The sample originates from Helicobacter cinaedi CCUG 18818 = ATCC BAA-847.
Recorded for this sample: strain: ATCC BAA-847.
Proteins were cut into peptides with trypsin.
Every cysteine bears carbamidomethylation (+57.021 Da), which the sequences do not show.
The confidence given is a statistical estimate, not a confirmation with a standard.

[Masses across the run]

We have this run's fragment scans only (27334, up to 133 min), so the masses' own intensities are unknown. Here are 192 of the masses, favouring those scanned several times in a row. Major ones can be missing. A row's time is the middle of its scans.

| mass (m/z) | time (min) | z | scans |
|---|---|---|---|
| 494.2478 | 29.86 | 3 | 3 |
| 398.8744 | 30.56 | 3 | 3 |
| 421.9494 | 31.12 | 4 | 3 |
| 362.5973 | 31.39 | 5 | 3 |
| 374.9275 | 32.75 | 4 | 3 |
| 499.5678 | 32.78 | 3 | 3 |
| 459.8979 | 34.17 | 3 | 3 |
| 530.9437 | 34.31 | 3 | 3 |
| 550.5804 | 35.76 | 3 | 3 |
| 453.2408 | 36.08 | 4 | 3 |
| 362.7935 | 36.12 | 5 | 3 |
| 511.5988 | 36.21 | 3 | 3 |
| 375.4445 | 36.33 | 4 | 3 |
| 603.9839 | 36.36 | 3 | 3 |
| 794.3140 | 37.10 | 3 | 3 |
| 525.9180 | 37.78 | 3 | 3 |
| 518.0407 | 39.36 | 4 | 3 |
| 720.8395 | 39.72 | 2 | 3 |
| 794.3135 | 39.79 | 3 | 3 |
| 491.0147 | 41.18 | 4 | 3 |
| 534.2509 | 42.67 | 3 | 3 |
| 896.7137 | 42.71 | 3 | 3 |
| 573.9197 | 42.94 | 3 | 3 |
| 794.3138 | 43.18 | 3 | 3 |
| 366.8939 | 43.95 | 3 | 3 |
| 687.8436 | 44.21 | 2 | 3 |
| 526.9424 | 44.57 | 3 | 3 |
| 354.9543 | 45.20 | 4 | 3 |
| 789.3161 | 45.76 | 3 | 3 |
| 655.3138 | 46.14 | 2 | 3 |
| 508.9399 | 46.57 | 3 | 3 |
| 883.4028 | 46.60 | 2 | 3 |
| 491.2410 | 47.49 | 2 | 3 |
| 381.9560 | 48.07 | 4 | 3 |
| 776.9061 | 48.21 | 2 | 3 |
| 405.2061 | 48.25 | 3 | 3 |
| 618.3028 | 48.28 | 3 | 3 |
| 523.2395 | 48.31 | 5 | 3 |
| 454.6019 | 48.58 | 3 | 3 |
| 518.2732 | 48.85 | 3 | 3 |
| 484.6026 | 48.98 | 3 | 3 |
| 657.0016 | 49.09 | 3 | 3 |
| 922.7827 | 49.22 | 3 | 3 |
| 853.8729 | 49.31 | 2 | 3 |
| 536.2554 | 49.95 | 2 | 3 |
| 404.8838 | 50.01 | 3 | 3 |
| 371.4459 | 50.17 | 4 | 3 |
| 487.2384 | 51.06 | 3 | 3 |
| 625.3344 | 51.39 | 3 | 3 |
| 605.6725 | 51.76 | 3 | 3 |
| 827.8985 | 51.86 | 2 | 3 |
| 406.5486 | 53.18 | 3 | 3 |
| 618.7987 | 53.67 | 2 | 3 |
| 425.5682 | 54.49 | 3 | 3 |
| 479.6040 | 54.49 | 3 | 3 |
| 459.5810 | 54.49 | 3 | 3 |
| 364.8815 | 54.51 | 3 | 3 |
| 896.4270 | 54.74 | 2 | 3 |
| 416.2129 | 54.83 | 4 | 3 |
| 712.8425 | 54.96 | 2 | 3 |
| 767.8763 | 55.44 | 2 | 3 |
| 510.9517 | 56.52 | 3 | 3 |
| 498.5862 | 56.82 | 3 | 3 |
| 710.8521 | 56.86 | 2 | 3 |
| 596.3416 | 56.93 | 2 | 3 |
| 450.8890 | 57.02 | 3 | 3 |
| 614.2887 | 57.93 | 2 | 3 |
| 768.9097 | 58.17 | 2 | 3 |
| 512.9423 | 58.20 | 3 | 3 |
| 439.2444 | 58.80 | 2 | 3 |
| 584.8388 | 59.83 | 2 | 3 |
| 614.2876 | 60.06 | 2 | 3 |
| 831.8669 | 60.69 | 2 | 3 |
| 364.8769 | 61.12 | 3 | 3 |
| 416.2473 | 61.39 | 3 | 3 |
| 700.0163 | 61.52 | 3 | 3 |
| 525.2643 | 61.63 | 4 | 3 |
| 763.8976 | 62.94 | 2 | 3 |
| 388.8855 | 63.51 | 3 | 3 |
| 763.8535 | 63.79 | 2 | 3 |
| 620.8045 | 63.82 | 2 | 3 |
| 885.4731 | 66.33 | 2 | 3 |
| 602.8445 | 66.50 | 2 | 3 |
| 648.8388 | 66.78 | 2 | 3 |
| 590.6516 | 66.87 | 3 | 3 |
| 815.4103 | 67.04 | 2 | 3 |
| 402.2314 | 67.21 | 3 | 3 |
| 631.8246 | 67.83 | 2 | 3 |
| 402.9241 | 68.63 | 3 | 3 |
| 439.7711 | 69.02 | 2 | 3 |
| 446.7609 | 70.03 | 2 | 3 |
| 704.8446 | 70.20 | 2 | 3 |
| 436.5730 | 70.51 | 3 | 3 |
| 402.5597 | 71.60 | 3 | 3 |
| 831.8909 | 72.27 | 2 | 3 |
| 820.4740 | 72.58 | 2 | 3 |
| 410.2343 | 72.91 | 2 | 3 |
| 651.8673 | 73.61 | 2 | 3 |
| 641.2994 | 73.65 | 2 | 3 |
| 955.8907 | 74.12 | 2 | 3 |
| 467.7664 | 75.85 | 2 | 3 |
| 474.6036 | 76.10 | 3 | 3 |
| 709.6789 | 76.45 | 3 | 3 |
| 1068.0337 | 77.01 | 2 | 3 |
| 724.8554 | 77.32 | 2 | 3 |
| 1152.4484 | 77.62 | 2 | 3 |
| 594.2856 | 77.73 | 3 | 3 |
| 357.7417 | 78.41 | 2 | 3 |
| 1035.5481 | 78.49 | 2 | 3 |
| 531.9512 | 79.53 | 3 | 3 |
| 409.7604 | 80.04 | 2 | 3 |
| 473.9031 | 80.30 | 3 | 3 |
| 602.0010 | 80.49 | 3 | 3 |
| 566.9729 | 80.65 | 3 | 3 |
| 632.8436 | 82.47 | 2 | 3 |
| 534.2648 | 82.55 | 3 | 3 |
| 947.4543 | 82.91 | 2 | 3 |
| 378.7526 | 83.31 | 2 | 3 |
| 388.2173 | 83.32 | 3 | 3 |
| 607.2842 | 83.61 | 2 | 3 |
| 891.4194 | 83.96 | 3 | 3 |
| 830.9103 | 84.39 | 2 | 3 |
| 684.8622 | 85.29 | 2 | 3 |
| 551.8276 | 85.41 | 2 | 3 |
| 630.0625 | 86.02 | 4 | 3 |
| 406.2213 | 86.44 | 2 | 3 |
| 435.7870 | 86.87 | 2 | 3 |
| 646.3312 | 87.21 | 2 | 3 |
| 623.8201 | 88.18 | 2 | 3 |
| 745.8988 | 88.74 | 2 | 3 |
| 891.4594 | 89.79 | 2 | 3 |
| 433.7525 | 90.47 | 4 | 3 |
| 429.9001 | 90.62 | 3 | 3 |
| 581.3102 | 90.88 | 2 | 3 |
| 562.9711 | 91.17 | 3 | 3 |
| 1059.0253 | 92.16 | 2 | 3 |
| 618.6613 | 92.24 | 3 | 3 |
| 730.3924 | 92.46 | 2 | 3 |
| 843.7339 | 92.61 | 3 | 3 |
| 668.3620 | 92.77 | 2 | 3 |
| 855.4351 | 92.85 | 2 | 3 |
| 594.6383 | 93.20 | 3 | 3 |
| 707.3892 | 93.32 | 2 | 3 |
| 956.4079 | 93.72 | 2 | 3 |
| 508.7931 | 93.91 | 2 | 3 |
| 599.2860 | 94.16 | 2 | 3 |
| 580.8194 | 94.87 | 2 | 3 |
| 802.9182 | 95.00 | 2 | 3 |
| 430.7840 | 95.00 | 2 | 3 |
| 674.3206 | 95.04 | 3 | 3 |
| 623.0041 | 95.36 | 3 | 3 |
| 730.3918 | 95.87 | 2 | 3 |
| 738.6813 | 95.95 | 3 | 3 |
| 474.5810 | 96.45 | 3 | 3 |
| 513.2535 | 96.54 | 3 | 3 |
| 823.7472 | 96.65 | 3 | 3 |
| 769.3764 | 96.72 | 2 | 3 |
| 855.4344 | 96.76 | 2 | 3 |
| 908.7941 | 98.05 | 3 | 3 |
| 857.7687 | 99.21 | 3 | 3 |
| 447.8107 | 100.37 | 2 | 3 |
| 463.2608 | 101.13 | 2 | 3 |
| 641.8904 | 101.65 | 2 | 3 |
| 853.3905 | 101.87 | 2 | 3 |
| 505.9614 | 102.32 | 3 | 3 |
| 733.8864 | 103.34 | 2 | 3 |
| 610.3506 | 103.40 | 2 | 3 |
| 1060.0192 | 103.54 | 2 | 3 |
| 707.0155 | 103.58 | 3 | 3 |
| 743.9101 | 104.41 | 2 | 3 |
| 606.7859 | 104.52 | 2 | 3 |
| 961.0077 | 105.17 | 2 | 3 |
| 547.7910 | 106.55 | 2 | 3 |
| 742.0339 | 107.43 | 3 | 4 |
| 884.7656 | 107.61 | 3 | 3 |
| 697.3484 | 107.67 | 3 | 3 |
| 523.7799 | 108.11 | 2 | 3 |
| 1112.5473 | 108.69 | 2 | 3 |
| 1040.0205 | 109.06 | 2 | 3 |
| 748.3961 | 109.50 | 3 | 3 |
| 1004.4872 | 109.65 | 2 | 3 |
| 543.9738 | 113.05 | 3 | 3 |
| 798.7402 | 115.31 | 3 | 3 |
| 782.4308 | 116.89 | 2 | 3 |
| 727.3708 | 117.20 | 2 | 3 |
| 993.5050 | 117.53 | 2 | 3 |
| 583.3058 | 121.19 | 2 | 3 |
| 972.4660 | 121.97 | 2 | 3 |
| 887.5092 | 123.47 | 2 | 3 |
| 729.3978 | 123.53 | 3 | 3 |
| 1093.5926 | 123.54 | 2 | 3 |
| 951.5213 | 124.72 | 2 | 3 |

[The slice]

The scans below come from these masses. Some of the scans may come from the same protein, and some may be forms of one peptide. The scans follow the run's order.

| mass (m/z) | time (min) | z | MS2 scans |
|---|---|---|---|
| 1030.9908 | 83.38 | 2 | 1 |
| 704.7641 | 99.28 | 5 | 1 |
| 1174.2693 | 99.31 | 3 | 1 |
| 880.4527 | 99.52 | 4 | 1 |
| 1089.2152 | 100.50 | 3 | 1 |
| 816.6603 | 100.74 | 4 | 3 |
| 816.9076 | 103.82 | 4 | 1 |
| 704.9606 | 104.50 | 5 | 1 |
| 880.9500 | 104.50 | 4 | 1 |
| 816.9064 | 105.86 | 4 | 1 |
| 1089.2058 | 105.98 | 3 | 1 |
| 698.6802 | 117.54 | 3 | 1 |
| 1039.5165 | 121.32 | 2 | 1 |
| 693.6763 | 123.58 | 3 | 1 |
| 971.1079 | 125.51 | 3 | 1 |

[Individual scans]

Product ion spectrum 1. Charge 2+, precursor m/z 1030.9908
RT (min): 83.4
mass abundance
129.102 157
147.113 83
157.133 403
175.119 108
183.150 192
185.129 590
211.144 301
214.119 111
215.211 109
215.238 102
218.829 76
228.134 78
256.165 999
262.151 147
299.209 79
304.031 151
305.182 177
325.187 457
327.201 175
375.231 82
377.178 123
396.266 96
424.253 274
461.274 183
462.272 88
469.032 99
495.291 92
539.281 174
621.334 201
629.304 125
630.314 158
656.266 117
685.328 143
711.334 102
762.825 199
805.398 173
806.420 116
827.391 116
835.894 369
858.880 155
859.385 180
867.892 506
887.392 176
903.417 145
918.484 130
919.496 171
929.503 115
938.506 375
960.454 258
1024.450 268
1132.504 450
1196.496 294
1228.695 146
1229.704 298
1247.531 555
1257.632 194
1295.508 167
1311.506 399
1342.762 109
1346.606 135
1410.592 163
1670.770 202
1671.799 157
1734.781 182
Candidates:
#1 ALAAPLNVN[Deamidated]GDHSDM[Oxidation]YLSR (confident)
Source protein: Pyruvate flavodoxin oxidoreductase subunit alpha (porA, A0AAI8MHN1)
Assigned peaks:
175.119  y1 +R
262.151  y2 +S
375.231  y3 +L
685.328  y5 +M[Oxidation]Y
887.392  y7 +SD
1024.450  y8 +H
1196.496  y10 +GD
1311.506  y11 +N[Deamidated]
656.266  y11^2
1410.592  y12 +V
762.825  y13^2 +N
1734.781  y15 +PL
867.892  y15^2
903.417  y16^2 +A
185.129  b2 +AL
256.165  b3 +A
327.201  b4 +A
424.253  b5 +P
621.334  y5-CH4SO
960.454  y8-CH4SO
1132.504  y10-CH4SO
1247.531  y11-CH4SO
1670.770  y15-CH4SO
835.894  y15-CH4SO^2
858.880  y15-H2O^2
859.385  y15-NH3^2
157.133  a2
299.209  a4
183.150  int(PL-CO)
211.144  int(PL)
214.119  int(NV)
228.134  int(LN)
325.187  int(PLN)
539.281  int(PLNVN[Deamidated])

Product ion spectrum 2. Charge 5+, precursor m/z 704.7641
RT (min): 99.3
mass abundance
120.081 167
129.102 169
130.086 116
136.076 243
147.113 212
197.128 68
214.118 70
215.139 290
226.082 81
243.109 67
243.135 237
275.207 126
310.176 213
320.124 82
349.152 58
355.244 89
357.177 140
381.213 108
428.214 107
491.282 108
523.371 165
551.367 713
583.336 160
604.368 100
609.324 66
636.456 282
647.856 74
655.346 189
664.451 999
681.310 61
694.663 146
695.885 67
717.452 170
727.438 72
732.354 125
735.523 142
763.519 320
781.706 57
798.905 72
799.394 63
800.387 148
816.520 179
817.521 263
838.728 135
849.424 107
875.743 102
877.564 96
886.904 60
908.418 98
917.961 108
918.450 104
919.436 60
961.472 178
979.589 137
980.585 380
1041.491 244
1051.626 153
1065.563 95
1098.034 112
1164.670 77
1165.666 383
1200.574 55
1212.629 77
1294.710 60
Candidates:
#1 VRVPVIVNQDGFICSHTAQSVRPFSDEVAYK with an M+1 precursor (confident)
Source protein: Pyruvate flavodoxin oxidoreductase subunit alpha (porA, A0AAI8MHN1)
Assigned peaks:
147.113  y1 +K
310.176  y2 +Y
381.213  y3 +A
609.324  y5 +EV
798.905  y14^2
849.424  y15^2 +T
917.961  y16^2 +H
961.472  y17^2 +S
1041.491  y18^2 +C
694.663  y18^3
1098.034  y19^2 +I
732.354  y19^3
800.387  y21^3 +GF
838.728  y22^3 +D
919.436  y24^3 +NQ
355.244  b3 +VRV
551.367  b5 +PV
664.451  b6 +I
763.519  b7 +V
877.564  b8 +N
129.102  y1-H2O
130.086  y1-NH3
120.081  b2-NH3^2
523.371  a5
636.456  a6
735.523  a7
197.128  int(VP)
214.118  int(VN)
243.109  int(NQ)
320.124  int(DGF)
136.076  Y immonium

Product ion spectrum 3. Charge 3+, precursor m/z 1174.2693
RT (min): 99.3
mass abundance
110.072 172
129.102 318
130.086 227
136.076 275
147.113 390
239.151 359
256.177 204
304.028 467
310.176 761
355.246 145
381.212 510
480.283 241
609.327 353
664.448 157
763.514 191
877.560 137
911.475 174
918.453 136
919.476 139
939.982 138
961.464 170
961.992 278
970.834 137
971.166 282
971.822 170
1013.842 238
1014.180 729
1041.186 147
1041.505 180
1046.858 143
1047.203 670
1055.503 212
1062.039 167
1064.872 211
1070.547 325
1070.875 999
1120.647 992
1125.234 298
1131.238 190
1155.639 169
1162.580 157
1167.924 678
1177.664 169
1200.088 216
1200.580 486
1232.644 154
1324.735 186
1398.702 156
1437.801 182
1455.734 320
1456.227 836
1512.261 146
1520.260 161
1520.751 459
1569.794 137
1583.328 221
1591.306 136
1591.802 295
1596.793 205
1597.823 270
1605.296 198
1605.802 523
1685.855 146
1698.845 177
Candidates:
#1 VRVPVIVNQDGFICSHTAQSVRPFSDEVAYK with an M+2 precursor (fairly confident)
Source protein: Pyruvate flavodoxin oxidoreductase subunit alpha (porA, A0AAI8MHN1)
Assigned peaks:
147.113  y1 +K
310.176  y2 +Y
381.212  y3 +A
480.283  y4 +V
609.327  y5 +E
1055.503  y9
1596.793  y14
961.464  y17^2 +SHT
1200.088  y21^2
256.177  b2 +VR
355.246  b3 +V
664.448  b6 +PVI
763.514  b7 +V
877.560  b8 +N
1120.647  b10 +QD
1177.664  b11 +G
1324.735  b12 +F
1437.801  b13 +I
1597.823  b14 +C
911.475  b16^2 +SH
961.992  b17^2 +T
1232.644  b22^2
1455.734  b26^2
1520.260  b27^2 +E
1569.794  b28^2 +V
1605.296  b29^2 +A
129.102  y1-H2O
130.086  y1-NH3
239.151  b2-NH3
1167.924  precursor-NH3^3
110.072  H immonium
136.076  Y immonium
1200.580  y21^2 iso1
1456.227  b26^2 iso1
1520.751  b27^2 iso1
1605.802  b29^2 iso1

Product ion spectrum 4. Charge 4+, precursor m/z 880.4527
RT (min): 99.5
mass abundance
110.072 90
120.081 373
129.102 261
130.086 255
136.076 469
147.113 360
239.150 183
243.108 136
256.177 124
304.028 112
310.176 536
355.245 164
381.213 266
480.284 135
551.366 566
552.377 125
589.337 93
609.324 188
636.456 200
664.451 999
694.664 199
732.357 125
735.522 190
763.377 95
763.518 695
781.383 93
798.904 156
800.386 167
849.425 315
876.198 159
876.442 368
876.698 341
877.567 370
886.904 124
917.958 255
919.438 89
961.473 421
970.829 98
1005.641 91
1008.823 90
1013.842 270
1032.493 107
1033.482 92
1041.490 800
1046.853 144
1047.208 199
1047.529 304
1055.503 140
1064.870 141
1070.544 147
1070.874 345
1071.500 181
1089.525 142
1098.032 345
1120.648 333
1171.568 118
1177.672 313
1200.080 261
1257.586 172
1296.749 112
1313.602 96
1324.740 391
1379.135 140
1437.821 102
Candidates:
#1 VRVPVIVNQDGFICSHTAQSVRPFSDEVAYK (confident)
Source protein: Pyruvate flavodoxin oxidoreductase subunit alpha (porA, A0AAI8MHN1)
Assigned peaks:
147.113  y1 +K
310.176  y2 +Y
381.213  y3 +A
480.284  y4 +V
609.324  y5 +E
1055.503  y9
798.904  y14^2
849.425  y15^2 +T
917.958  y16^2 +H
961.473  y17^2 +S
1041.490  y18^2 +C
694.664  y18^3
1098.032  y19^2 +I
732.357  y19^3
1171.568  y20^2 +F
781.383  y20^3
1200.080  y21^2 +G
800.386  y21^3
1257.586  y22^2 +D
256.177  b2 +VR
355.245  b3 +V
551.366  b5 +PV
664.451  b6 +I
763.518  b7 +V
877.567  b8 +N
1120.648  b10 +QD
1177.672  b11 +G
589.337  b11^2
1324.740  b12 +F
1437.821  b13 +I
970.829  b26^3
1013.842  b27^3 +E
1070.544  b29^3 +VA
129.102  y1-H2O
130.086  y1-NH3
1032.493  y18-H2O^2
1089.525  y19-NH3^2
239.150  b2-NH3
120.081  b2-NH3^2
636.456  a6
735.522  a7
1296.749  a12
876.198  precursor-NH3^4
243.108  int(NQ)
110.072  H immonium
136.076  Y immonium
876.442  precursor-NH3^4 iso1
876.698  precursor-NH3^4 iso2
1070.874  b29^3 iso1

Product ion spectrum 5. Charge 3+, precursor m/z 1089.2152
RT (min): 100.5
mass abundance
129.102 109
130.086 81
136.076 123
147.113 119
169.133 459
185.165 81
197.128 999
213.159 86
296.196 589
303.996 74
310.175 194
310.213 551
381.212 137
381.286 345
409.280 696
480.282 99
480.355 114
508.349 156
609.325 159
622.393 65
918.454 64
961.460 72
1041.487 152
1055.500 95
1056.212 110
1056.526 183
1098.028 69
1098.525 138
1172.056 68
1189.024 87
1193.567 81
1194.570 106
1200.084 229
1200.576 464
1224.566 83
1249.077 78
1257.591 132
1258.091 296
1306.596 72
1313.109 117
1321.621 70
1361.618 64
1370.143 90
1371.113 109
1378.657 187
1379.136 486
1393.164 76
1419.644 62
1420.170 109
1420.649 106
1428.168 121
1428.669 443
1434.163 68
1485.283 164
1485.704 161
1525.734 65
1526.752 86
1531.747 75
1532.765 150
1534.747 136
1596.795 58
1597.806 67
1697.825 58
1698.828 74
Candidates:
#1 VPVIVNQDGFICSHTAQSVRPFSDEVAYK with an M+2 precursor (leaning)
#2 VPVIVNQDGFICSHTAQ[Deamidated]SVRPFSDEVAYK with an M+1 precursor (doubtful)
#3 VPVIVN[Deamidated]QDGFICSHTAQSVRPFSDEVAYK with an M+1 precursor (doubtful)
A deamidated peptide is hard to tell from a heavier isotope of the unmodified one.
Source protein: Pyruvate flavodoxin oxidoreductase subunit alpha (porA, A0AAI8MHN1)
Assigned peaks (first sequence):
147.113  y1 +K
310.175  y2 +Y
381.212  y3 +A
480.282  y4 +V
609.325  y5 +E
1055.500  y9
1596.795  y14
1697.825  y15 +T
961.460  y17^2 +SH
1041.487  y18^2 +C
1098.028  y19^2 +I
1200.084  y21^2 +GF
1257.591  y22^2 +D
1321.621  y23^2 +Q
1378.657  y24^2 +N
1428.168  y25^2 +V
197.128  b2 +VP
296.196  b3 +V
409.280  b4 +I
508.349  b5 +V
622.393  b6 +N
129.102  y1-H2O
130.086  y1-NH3
1194.570  y10-NH3
1249.077  y22-NH3^2
1313.109  y23-NH3^2
1370.143  y24-NH3^2
1419.644  y25-NH3^2
169.133  a2
381.286  a4
480.355  a5
185.165  int(VI-CO)
213.159  int(VI)
310.213  int(PVI)
136.076  Y immonium
1098.525  y19^2 iso1
1200.576  y21^2 iso1
1258.091  y22^2 iso1
1428.669  y25^2 iso1
1597.806  y14 iso1
1698.828  y15 iso1

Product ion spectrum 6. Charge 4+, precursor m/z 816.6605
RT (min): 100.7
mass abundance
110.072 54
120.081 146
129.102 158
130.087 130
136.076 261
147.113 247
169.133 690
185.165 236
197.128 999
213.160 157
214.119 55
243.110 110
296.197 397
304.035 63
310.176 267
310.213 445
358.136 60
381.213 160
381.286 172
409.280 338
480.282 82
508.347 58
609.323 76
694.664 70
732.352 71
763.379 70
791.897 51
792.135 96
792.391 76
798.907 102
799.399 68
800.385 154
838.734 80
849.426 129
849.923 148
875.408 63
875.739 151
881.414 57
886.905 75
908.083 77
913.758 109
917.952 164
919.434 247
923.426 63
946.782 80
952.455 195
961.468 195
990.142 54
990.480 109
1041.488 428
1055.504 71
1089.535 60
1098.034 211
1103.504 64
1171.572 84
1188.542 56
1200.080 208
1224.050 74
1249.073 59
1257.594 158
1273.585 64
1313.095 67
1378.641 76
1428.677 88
Compared with scan 4, this peptide measures about 255.17 Da lighter. The peaks in common include scan 4's y18^2, y18^3, y19^2, y19^3, y20^2, y21^2, y21^3 and y22^2. Moved by the same mass: that scan's b5 to 296.197 (b3 here), b6 to 409.280 (b4 here), b7 to 508.347 (b5 here).
Candidates:
#1 VPVIVNQDGFICSHTAQSVRPFSDEVAYK (confident)
Source protein: Pyruvate flavodoxin oxidoreductase subunit alpha (porA, A0AAI8MHN1)
Assigned peaks:
147.113  y1 +K
310.176  y2 +Y
381.213  y3 +A
480.282  y4 +V
609.323  y5 +E
1055.504  y9
763.379  y13^2
798.907  y14^2 +A
849.426  y15^2 +T
917.952  y16^2 +H
961.468  y17^2 +S
1041.488  y18^2 +C
694.664  y18^3
1098.034  y19^2 +I
732.352  y19^3
1171.572  y20^2 +F
1200.080  y21^2 +G
800.385  y21^3
1257.594  y22^2 +D
838.734  y22^3
881.414  y23^3 +Q
1378.641  y24^2 +N
919.434  y24^3
952.455  y25^3 +V
990.142  y26^3 +I
791.897  y28^4 +PV
197.128  b2 +VP
296.197  b3 +V
409.280  b4 +I
508.347  b5 +V
129.102  y1-H2O
130.087  y1-NH3
1089.535  y19-NH3^2
1249.073  y22-NH3^2
1313.095  y23-NH3^2
169.133  a2
381.286  a4
185.165  int(VI-CO)
213.160  int(VI)
214.119  int(VN)
243.110  int(NQ)
310.213  int(PVI)
358.136  int(NQD)
110.072  H immonium
120.081  F immonium
136.076  Y immonium
849.923  y15^2 iso1
990.480  y26^3 iso1

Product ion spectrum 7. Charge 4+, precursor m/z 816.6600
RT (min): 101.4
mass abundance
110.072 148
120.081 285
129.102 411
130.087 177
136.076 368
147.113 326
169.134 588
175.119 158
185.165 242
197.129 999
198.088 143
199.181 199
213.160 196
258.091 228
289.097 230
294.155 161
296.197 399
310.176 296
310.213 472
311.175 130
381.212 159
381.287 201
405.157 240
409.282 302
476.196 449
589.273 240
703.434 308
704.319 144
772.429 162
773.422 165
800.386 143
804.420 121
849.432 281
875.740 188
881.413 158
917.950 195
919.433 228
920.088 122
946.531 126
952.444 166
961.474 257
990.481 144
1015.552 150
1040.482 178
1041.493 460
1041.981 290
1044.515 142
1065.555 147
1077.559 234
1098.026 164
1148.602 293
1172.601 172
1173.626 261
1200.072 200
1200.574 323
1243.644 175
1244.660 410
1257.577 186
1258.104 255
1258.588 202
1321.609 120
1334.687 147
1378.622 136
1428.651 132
Same precursor as scan 6. Shared peaks include that scan's y19^2, y21^2, y21^3, y22^2, y23^3, y24^2, y24^3 and y25^3.
Candidates:
#1 VPVIVNQDGFICSHTAQSVRPFSDEVAYK (confident)
Source protein: Pyruvate flavodoxin oxidoreductase subunit alpha (porA, A0AAI8MHN1)
Assigned peaks:
147.113  y1 +K
310.176  y2 +Y
381.212  y3 +A
849.432  y15^2
917.950  y16^2 +H
961.474  y17^2 +S
1041.493  y18^2 +C
1098.026  y19^2 +I
1200.072  y21^2 +GF
800.386  y21^3
1257.577  y22^2 +D
1321.609  y23^2 +Q
881.413  y23^3
1378.622  y24^2 +N
919.433  y24^3
952.444  y25^3 +V
197.129  b2 +VP
296.197  b3 +V
409.282  b4 +I
129.102  y1-H2O
130.087  y1-NH3
169.134  a2
381.287  a4
185.165  int(VI-CO)
213.160  int(VI)
310.213  int(PVI)
110.072  H immonium
120.081  F immonium
136.076  Y immonium
1200.574  y21^2 iso1

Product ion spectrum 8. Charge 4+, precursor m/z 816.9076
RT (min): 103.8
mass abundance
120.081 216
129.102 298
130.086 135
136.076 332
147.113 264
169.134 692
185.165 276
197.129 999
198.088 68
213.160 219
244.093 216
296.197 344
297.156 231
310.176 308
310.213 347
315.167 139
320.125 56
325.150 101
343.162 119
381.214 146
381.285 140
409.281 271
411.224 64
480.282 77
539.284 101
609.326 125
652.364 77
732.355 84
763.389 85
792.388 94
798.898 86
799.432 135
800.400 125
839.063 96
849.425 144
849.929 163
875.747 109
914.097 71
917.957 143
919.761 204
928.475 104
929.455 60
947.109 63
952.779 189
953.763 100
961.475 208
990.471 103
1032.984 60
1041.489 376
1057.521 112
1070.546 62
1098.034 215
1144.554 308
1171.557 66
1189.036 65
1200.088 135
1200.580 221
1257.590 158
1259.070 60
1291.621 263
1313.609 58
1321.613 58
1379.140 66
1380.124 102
Against scan 6, this peptide measures about 0.99 Da heavier. Recurring here: scan 6's y16^2, y17^2, y18^2, y19^2, y19^3, y20^2, y21^2 and y22^2. Moved by the same mass, divided by the ion's charge: that scan's y24^2 to 1379.140, y24^3 to 919.761, y25^3 to 952.779, y26^3 to 990.471.
Candidates:
#1 VPVIVN[Deamidated]QDGFICSHTAQSVRPFSDEVAYK (fairly confident)
#2 VPVIVNQDGFICSHTAQSVRPFSDEVAYK with an M+1 precursor (doubtful)
A deamidated peptide is hard to tell from a heavier isotope of the unmodified one.
Source protein: Pyruvate flavodoxin oxidoreductase subunit alpha (porA, A0AAI8MHN1)
Assigned peaks (first sequence):
147.113  y1 +K
310.176  y2 +Y
381.214  y3 +A
480.282  y4 +V
609.326  y5 +E
763.389  y13^2
798.898  y14^2 +A
849.425  y15^2 +T
917.957  y16^2 +H
961.475  y17^2 +S
1041.489  y18^2 +C
1098.034  y19^2 +I
732.355  y19^3
1171.557  y20^2 +F
1200.088  y21^2 +G
1257.590  y22^2 +D
1321.613  y23^2 +Q
1379.140  y24^2 +N[Deamidated]
919.761  y24^3
952.779  y25^3 +V
990.471  y26^3 +I
197.129  b2 +VP
296.197  b3 +V
409.281  b4 +I
1070.546  b10
129.102  y1-H2O
130.086  y1-NH3
1032.984  y18-NH3^2
169.134  a2
381.285  a4
185.165  int(VI-CO)
213.160  int(VI)
244.093  int(N[Deamidated]Q)
297.156  int(QSV-H2O)
310.213  int(PVI)
315.167  int(QSV)
320.125  int(DGF)
343.162  int(VN[Deamidated]Q)
652.364  int(PVIVN[Deamidated]Q)
120.081  F immonium
136.076  Y immonium
849.929  y15^2 iso1
1200.580  y21^2 iso1

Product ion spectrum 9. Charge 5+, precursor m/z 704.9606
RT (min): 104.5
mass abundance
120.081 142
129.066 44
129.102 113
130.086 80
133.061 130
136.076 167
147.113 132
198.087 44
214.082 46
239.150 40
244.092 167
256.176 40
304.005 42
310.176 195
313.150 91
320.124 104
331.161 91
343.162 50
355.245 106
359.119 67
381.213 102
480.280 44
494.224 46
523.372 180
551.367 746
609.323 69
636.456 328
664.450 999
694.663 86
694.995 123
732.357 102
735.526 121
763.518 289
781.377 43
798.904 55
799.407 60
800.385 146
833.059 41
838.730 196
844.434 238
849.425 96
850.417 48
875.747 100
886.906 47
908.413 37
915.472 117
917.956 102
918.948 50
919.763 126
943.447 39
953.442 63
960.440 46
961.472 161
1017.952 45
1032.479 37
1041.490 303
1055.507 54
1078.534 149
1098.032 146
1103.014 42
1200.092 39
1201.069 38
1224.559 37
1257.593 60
Candidates:
#1 VRVPVIVN[Deamidated]QDGFICSHTAQSVRPFSDEVAYK with an M+1 precursor (tentative)
#2 VRVPVIVNQ[Deamidated]DGFICSHTAQSVRPFSDEVAYK with an M+1 precursor (doubtful)
#3 VRVPVIVNQDGFICSHTAQSVRPFSDEVAYK with an M+2 precursor (doubtful)
A deamidated peptide is hard to tell from a heavier isotope of the unmodified one.
Source protein: Pyruvate flavodoxin oxidoreductase subunit alpha (porA, A0AAI8MHN1)
Assigned peaks (first sequence):
147.113  y1 +K
310.176  y2 +Y
381.213  y3 +A
480.280  y4 +V
609.323  y5 +E
1055.507  y9
798.904  y14^2
849.425  y15^2 +T
917.956  y16^2 +H
961.472  y17^2 +S
1041.490  y18^2 +C
694.663  y18^3
1098.032  y19^2 +I
732.357  y19^3
781.377  y20^3 +F
800.385  y21^3 +G
1257.593  y22^2 +D
838.730  y22^3
919.763  y24^3 +N[Deamidated]Q
256.176  b2 +VR
355.245  b3 +V
551.367  b5 +PV
664.450  b6 +I
763.518  b7 +V
129.102  y1-H2O
130.086  y1-NH3
1032.479  y18-H2O^2
239.150  b2-NH3
120.081  b2-NH3^2
523.372  a5
636.456  a6
735.526  a7
244.092  int(N[Deamidated]Q)
320.124  int(DGF)
343.162  int(VN[Deamidated]Q)
359.119  int(N[Deamidated]QD)
136.076  Y immonium
694.995  y18^3 iso1
799.407  y14^2 iso1

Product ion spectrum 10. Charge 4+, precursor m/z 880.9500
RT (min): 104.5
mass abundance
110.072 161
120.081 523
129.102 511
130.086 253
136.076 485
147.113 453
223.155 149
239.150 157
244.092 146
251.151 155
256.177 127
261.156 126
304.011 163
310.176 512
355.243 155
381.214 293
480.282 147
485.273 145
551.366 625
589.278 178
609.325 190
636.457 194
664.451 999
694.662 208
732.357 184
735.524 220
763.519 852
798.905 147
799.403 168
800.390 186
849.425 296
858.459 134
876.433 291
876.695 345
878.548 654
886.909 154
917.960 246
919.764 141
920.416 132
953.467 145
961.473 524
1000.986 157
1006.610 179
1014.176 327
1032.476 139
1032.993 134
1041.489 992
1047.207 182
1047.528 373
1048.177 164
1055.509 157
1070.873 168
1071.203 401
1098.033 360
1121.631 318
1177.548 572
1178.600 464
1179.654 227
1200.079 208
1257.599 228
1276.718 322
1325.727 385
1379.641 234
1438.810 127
Candidates:
#1 VRVPVIVN[Deamidated]QDGFICSHTAQSVRPFSDEVAYK with an M+1 precursor (fairly confident)
Source protein: Pyruvate flavodoxin oxidoreductase subunit alpha (porA, A0AAI8MHN1)
Assigned peaks:
147.113  y1 +K
310.176  y2 +Y
381.214  y3 +A
480.282  y4 +V
609.325  y5 +E
1055.509  y9
798.905  y14^2
849.425  y15^2 +T
917.960  y16^2 +H
961.473  y17^2 +S
1041.489  y18^2 +C
694.662  y18^3
1098.033  y19^2 +I
732.357  y19^3
1200.079  y21^2 +GF
800.390  y21^3
1257.599  y22^2 +D
919.764  y24^3 +N[Deamidated]Q
256.177  b2 +VR
355.243  b3 +V
551.366  b5 +PV
664.451  b6 +I
763.519  b7 +V
878.548  b8 +N[Deamidated]
1006.610  b9 +Q
1121.631  b10 +D
1325.727  b12 +GF
1438.810  b13 +I
1014.176  b27^3
1070.873  b29^3 +VA
129.102  y1-H2O
130.086  y1-NH3
1032.476  y18-H2O^2
239.150  b2-NH3
120.081  b2-NH3^2
636.457  a6
735.524  a7
876.433  precursor-NH3^4
244.092  int(N[Deamidated]Q)
110.072  H immonium
136.076  Y immonium
799.403  y14^2 iso1
1071.203  b29^3 iso1

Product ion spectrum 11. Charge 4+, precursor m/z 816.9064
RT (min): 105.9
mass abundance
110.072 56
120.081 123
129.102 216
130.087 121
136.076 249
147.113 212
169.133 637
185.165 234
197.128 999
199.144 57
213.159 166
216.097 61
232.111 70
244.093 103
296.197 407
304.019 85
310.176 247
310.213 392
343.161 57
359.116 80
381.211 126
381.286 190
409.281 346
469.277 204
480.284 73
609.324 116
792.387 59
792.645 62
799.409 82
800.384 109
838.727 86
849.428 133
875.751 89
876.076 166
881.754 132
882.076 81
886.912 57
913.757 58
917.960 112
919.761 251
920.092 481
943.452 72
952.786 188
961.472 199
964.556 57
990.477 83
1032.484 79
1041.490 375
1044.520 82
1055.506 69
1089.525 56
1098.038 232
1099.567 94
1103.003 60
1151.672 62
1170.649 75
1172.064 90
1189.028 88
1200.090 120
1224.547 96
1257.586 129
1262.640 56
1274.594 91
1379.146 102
The same precursor as scan 8, but 2 min later. The peaks in common include that scan's y18^2, y19^2, y21^2, y22^2, y24^2, y24^3, y25^3 and y26^3.
Candidates:
#1 VPVIVN[Deamidated]QDGFICSHTAQSVRPFSDEVAYK (fairly confident)
Source protein: Pyruvate flavodoxin oxidoreductase subunit alpha (porA, A0AAI8MHN1)
Assigned peaks:
147.113  y1 +K
310.176  y2 +Y
381.211  y3 +A
480.284  y4 +V
609.324  y5 +E
1055.506  y9
849.428  y15^2
917.960  y16^2 +H
961.472  y17^2 +S
1041.490  y18^2 +C
1098.038  y19^2 +I
1200.090  y21^2 +GF
800.384  y21^3
1257.586  y22^2 +D
838.727  y22^3
1379.146  y24^2 +N[Deamidated]Q
919.761  y24^3
952.786  y25^3 +V
990.477  y26^3 +I
197.128  b2 +VP
296.197  b3 +V
409.281  b4 +I
129.102  y1-H2O
130.087  y1-NH3
1032.484  y18-H2O^2
1089.525  y19-NH3^2
169.133  a2
381.286  a4
185.165  int(VI-CO)
213.159  int(VI)
216.097  int(QS)
244.093  int(N[Deamidated]Q)
310.213  int(PVI)
343.161  int(VN[Deamidated]Q)
110.072  H immonium
120.081  F immonium
136.076  Y immonium
920.092  y24^3 iso1

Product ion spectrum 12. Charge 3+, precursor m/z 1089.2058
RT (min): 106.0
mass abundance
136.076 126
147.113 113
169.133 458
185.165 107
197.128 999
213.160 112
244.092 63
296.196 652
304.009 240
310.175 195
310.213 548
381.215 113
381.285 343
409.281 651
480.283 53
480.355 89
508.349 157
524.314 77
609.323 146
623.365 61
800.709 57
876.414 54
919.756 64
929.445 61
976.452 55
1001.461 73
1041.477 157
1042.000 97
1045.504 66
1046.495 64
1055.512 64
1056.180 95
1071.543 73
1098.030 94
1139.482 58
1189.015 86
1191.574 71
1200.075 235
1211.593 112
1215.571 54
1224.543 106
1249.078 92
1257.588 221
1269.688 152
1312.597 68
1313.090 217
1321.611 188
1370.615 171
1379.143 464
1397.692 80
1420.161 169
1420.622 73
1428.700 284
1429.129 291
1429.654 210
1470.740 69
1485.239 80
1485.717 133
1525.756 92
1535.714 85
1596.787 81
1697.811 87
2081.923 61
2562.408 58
Candidates:
#1 VPVIVN[Deamidated]QDGFICSHTAQSVRPFSDEVAYK with an M+1 precursor (fairly confident)
Source protein: Pyruvate flavodoxin oxidoreductase subunit alpha (porA, A0AAI8MHN1)
Assigned peaks:
147.113  y1 +K
310.175  y2 +Y
381.215  y3 +A
480.283  y4 +V
609.323  y5 +E
1055.512  y9
1211.593  y10 +R
1397.692  y12 +SV
1525.756  y13 +Q
1596.787  y14 +A
1041.477  y18^2
1098.030  y19^2 +I
1200.075  y21^2 +GF
1257.588  y22^2 +D
1321.611  y23^2 +Q
1379.143  y24^2 +N[Deamidated]
197.128  b2 +VP
296.196  b3 +V
409.281  b4 +I
508.349  b5 +V
623.365  b6 +N[Deamidated]
1191.574  y21-NH3^2
1249.078  y22-NH3^2
1312.597  y23-H2O^2
1313.090  y23-NH3^2
1370.615  y24-NH3^2
1420.161  y25-NH3^2
169.133  a2
381.285  a4
480.355  a5
185.165  int(VI-CO)
213.160  int(VI)
244.092  int(N[Deamidated]Q)
310.213  int(PVI)
136.076  Y immonium

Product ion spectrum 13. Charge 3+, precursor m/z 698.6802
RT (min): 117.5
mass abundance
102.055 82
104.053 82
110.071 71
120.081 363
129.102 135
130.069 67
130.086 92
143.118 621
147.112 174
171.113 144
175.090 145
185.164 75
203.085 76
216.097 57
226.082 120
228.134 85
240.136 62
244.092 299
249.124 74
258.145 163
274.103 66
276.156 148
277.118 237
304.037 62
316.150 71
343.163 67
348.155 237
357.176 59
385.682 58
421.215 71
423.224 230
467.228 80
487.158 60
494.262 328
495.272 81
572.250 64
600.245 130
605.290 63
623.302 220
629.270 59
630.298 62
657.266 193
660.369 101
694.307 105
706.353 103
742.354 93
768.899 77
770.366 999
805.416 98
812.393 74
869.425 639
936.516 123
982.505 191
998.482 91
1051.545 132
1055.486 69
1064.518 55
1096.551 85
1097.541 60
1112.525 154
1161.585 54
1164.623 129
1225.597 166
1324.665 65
Candidates:
#1 GIM[Oxidation]DSHIVINEVFEAFEK (confident)
Source protein: Pyruvate flavodoxin oxidoreductase subunit alpha (porA, A0AAI8MHN1)
Assigned peaks:
147.112  y1 +K
276.156  y2 +E
423.224  y3 +F
494.262  y4 +A
623.302  y5 +E
998.482  y8 +EVF
1112.525  y9 +N
171.113  b2 +GI
657.266  b6
770.366  b7 +I
385.682  b7^2
869.425  b8 +V
982.505  b9 +I
1096.551  b10 +N
1225.597  b11 +E
1324.665  b12 +V
129.102  y1-H2O
130.086  y1-NH3
258.145  y2-H2O
130.069  y2-NH3^2
605.290  y5-H2O
706.353  b7-CH4SO
805.416  b8-CH4SO
1161.585  b11-CH4SO
143.118  a2
629.270  a6
742.354  a7
216.097  int(NE-CO)
226.082  int(NE-H2O)
228.134  int(IN)
244.092  int(NE)
249.124  int(FE-CO)
277.118  int(FE)
343.163  int(NEV)
348.155  int(FEA)
357.176  int(INE)
487.158  int(M[Oxidation]DSH)
102.055  E immonium
104.053  M immonium
110.071  H immonium
120.081  F immonium

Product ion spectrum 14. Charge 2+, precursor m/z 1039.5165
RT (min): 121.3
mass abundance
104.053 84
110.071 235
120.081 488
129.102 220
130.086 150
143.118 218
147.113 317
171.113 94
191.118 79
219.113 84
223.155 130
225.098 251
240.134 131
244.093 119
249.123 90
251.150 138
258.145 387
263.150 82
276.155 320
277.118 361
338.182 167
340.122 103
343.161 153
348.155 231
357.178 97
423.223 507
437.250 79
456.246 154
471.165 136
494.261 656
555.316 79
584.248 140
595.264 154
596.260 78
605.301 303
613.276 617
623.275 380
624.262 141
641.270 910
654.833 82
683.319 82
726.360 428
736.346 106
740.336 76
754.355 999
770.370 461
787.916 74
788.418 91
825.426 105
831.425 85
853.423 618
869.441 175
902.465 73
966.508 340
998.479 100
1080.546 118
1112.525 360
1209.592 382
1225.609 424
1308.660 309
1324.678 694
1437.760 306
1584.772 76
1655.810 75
Relative to scan 13, the neutral mass is about 16.00 Da lighter. Recurring here: that scan's b2, y1, y2, y3, y4, y8 and y9. Moved by the same mass: that scan's b6 to 641.270, b7 to 754.355, b8 to 853.423, b9 to 966.508, b10 to 1080.546.
Candidates:
#1 GIMDSHIVINEVFEAFEK (confident)
Source protein: Pyruvate flavodoxin oxidoreductase subunit alpha (porA, A0AAI8MHN1)
Assigned peaks:
147.113  y1 +K
276.155  y2 +E
423.223  y3 +F
494.261  y4 +A
770.370  y6 +FE
869.441  y7 +V
998.479  y8 +E
1112.525  y9 +N
1225.609  y10 +I
1324.678  y11 +V
1437.760  y12 +I
787.916  y13^2 +H
831.425  y14^2 +S
171.113  b2 +GI
641.270  b6
754.355  b7 +I
853.423  b8 +V
966.508  b9 +I
1080.546  b10 +N
1209.592  b11 +E
605.301  b11^2
1308.660  b12 +V
654.833  b12^2
1584.772  b14 +FE
1655.810  b15 +A
129.102  y1-H2O
130.086  y1-NH3
258.145  y2-H2O
736.346  b7-H2O
143.118  a2
613.276  a6
726.360  a7
825.426  a8
191.118  int(AF-CO)
219.113  int(AF)
223.155  int(HI-CO)
225.098  int(SH)
244.093  int(NE)
249.123  int(FE-CO)
251.150  int(HI)
277.118  int(FE)
338.182  int(SHI)
340.122  int(DSH)
343.161  int(NEV)
348.155  int(FEA)
357.178  int(INE)
437.250  int(SHIV)
456.246  int(VINE)
471.165  int(MDSH)
104.053  M immonium
110.071  H immonium
120.081  F immonium
788.418  y13^2 iso1

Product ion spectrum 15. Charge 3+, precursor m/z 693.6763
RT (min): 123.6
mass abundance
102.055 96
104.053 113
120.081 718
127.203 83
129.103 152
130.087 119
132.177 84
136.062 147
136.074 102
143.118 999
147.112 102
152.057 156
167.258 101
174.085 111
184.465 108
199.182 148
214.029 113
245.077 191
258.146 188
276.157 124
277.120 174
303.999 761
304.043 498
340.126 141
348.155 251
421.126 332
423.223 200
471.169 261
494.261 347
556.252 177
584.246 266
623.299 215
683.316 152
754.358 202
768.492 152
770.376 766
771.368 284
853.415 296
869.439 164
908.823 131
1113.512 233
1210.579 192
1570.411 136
Compared with scan 14, this peptide measures about 0.99 Da heavier. Recurring here: that scan's b7, b8, y1, y2, y3, y4, y6 and y7. Shifted by that mass: that scan's b11 to 1210.579, y9 to 1113.512.
Candidates:
#1 GIMDSHIVIN[Deamidated]EVFEAFEK (fairly confident)
Source protein: Pyruvate flavodoxin oxidoreductase subunit alpha (porA, A0AAI8MHN1)
Assigned peaks:
147.112  y1 +K
276.157  y2 +E
423.223  y3 +F
494.261  y4 +A
623.299  y5 +E
770.376  y6 +F
869.439  y7 +V
1113.512  y9 +N[Deamidated]E
754.358  b7
853.415  b8 +V
1210.579  b11 +IN[Deamidated]E
129.103  y1-H2O
130.087  y1-NH3
258.146  y2-H2O
143.118  a2
245.077  int(N[Deamidated]E)
277.120  int(FE)
340.126  int(DSH)
348.155  int(FEA)
471.169  int(MDSH)
102.055  E immonium
104.053  M immonium
120.081  F immonium

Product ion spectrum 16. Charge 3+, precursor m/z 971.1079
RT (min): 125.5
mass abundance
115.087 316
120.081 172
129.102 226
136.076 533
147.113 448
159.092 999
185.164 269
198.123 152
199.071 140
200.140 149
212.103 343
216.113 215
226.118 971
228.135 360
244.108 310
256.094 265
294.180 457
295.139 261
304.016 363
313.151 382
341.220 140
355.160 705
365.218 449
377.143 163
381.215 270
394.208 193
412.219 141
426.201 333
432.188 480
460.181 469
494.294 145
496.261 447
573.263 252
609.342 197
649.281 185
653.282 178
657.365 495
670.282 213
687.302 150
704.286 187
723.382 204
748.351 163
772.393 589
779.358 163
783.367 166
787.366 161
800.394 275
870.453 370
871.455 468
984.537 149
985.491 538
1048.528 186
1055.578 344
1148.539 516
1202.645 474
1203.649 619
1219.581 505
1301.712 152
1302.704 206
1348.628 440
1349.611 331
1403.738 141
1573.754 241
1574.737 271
Candidates:
#1 DTGWINLCTYNPQEAYDFNLMAFK (confident)
Source protein: Pyruvate flavodoxin oxidoreductase subunit alpha (porA, A0AAI8MHN1)
Assigned peaks:
147.113  y1 +K
294.180  y2 +F
365.218  y3 +A
496.261  y4 +M
609.342  y5 +L
723.382  y6 +N
870.453  y7 +F
985.491  y8 +D
1148.539  y9 +Y
1219.581  y10 +A
1348.628  y11 +E
1573.754  y13 +PQ
787.366  y13^2
460.181  b4
573.263  b5 +I
687.302  b6 +N
800.394  b7 +L
129.102  y1-H2O
199.071  b2-H2O
256.094  b3-H2O
670.282  b6-NH3
783.367  b7-NH3
432.188  a4
772.393  a7
198.123  int(PQ-CO)
200.140  int(IN-CO)
212.103  int(NP)
216.113  int(GW-CO)
226.118  int(PQ)
228.135  int(IN)
244.108  int(GW)
341.220  int(INL)
355.160  int(PQE)
377.143  int(DFN)
426.201  int(PQEA)
704.286  int(PQEAYD)
120.081  F immonium
136.076  Y immonium
159.092  W immonium

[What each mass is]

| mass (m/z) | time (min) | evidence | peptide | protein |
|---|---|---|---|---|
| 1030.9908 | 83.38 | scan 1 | ALAAPLNVN[Deamidated]GDHSDM[Oxidation]YLSR | porA |
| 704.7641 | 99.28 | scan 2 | VRVPVIVNQDGFICSHTAQSVRPFSDEVAYK with an M+1 precursor | porA |
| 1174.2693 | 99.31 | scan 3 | VRVPVIVNQDGFICSHTAQSVRPFSDEVAYK with an M+2 precursor | porA |
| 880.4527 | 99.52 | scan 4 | VRVPVIVNQDGFICSHTAQSVRPFSDEVAYK | porA |
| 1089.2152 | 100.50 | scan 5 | VPVIVNQDGFICSHTAQSVRPFSDEVAYK with an M+2 precursor (uncertain) | porA |
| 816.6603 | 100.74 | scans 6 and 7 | VPVIVNQDGFICSHTAQSVRPFSDEVAYK | porA |
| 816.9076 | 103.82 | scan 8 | VPVIVN[Deamidated]QDGFICSHTAQSVRPFSDEVAYK | porA |
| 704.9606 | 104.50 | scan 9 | VRVPVIVN[Deamidated]QDGFICSHTAQSVRPFSDEVAYK with an M+1 precursor (uncertain) | porA |
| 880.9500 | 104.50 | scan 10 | VRVPVIVN[Deamidated]QDGFICSHTAQSVRPFSDEVAYK with an M+1 precursor | porA |
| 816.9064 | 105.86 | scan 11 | VPVIVN[Deamidated]QDGFICSHTAQSVRPFSDEVAYK | porA |
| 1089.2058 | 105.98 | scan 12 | VPVIVN[Deamidated]QDGFICSHTAQSVRPFSDEVAYK with an M+1 precursor | porA |
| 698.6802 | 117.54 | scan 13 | GIM[Oxidation]DSHIVINEVFEAFEK | porA |
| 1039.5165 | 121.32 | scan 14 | GIMDSHIVINEVFEAFEK | porA |
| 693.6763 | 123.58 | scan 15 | GIMDSHIVIN[Deamidated]EVFEAFEK | porA |
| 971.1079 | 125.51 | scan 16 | DTGWINLCTYNPQEAYDFNLMAFK | porA |

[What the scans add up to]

- Scans 1, 2, 3, 4, 5, 6, 7, 8, 9, 10, 11, 12, 13, 14, 15 and 16: 5 peptides of Pyruvate flavodoxin oxidoreductase subunit alpha (porA, A0AAI8MHN1). These scans cover residues 116-158, 165-195 and 234-251 of its 406 residues.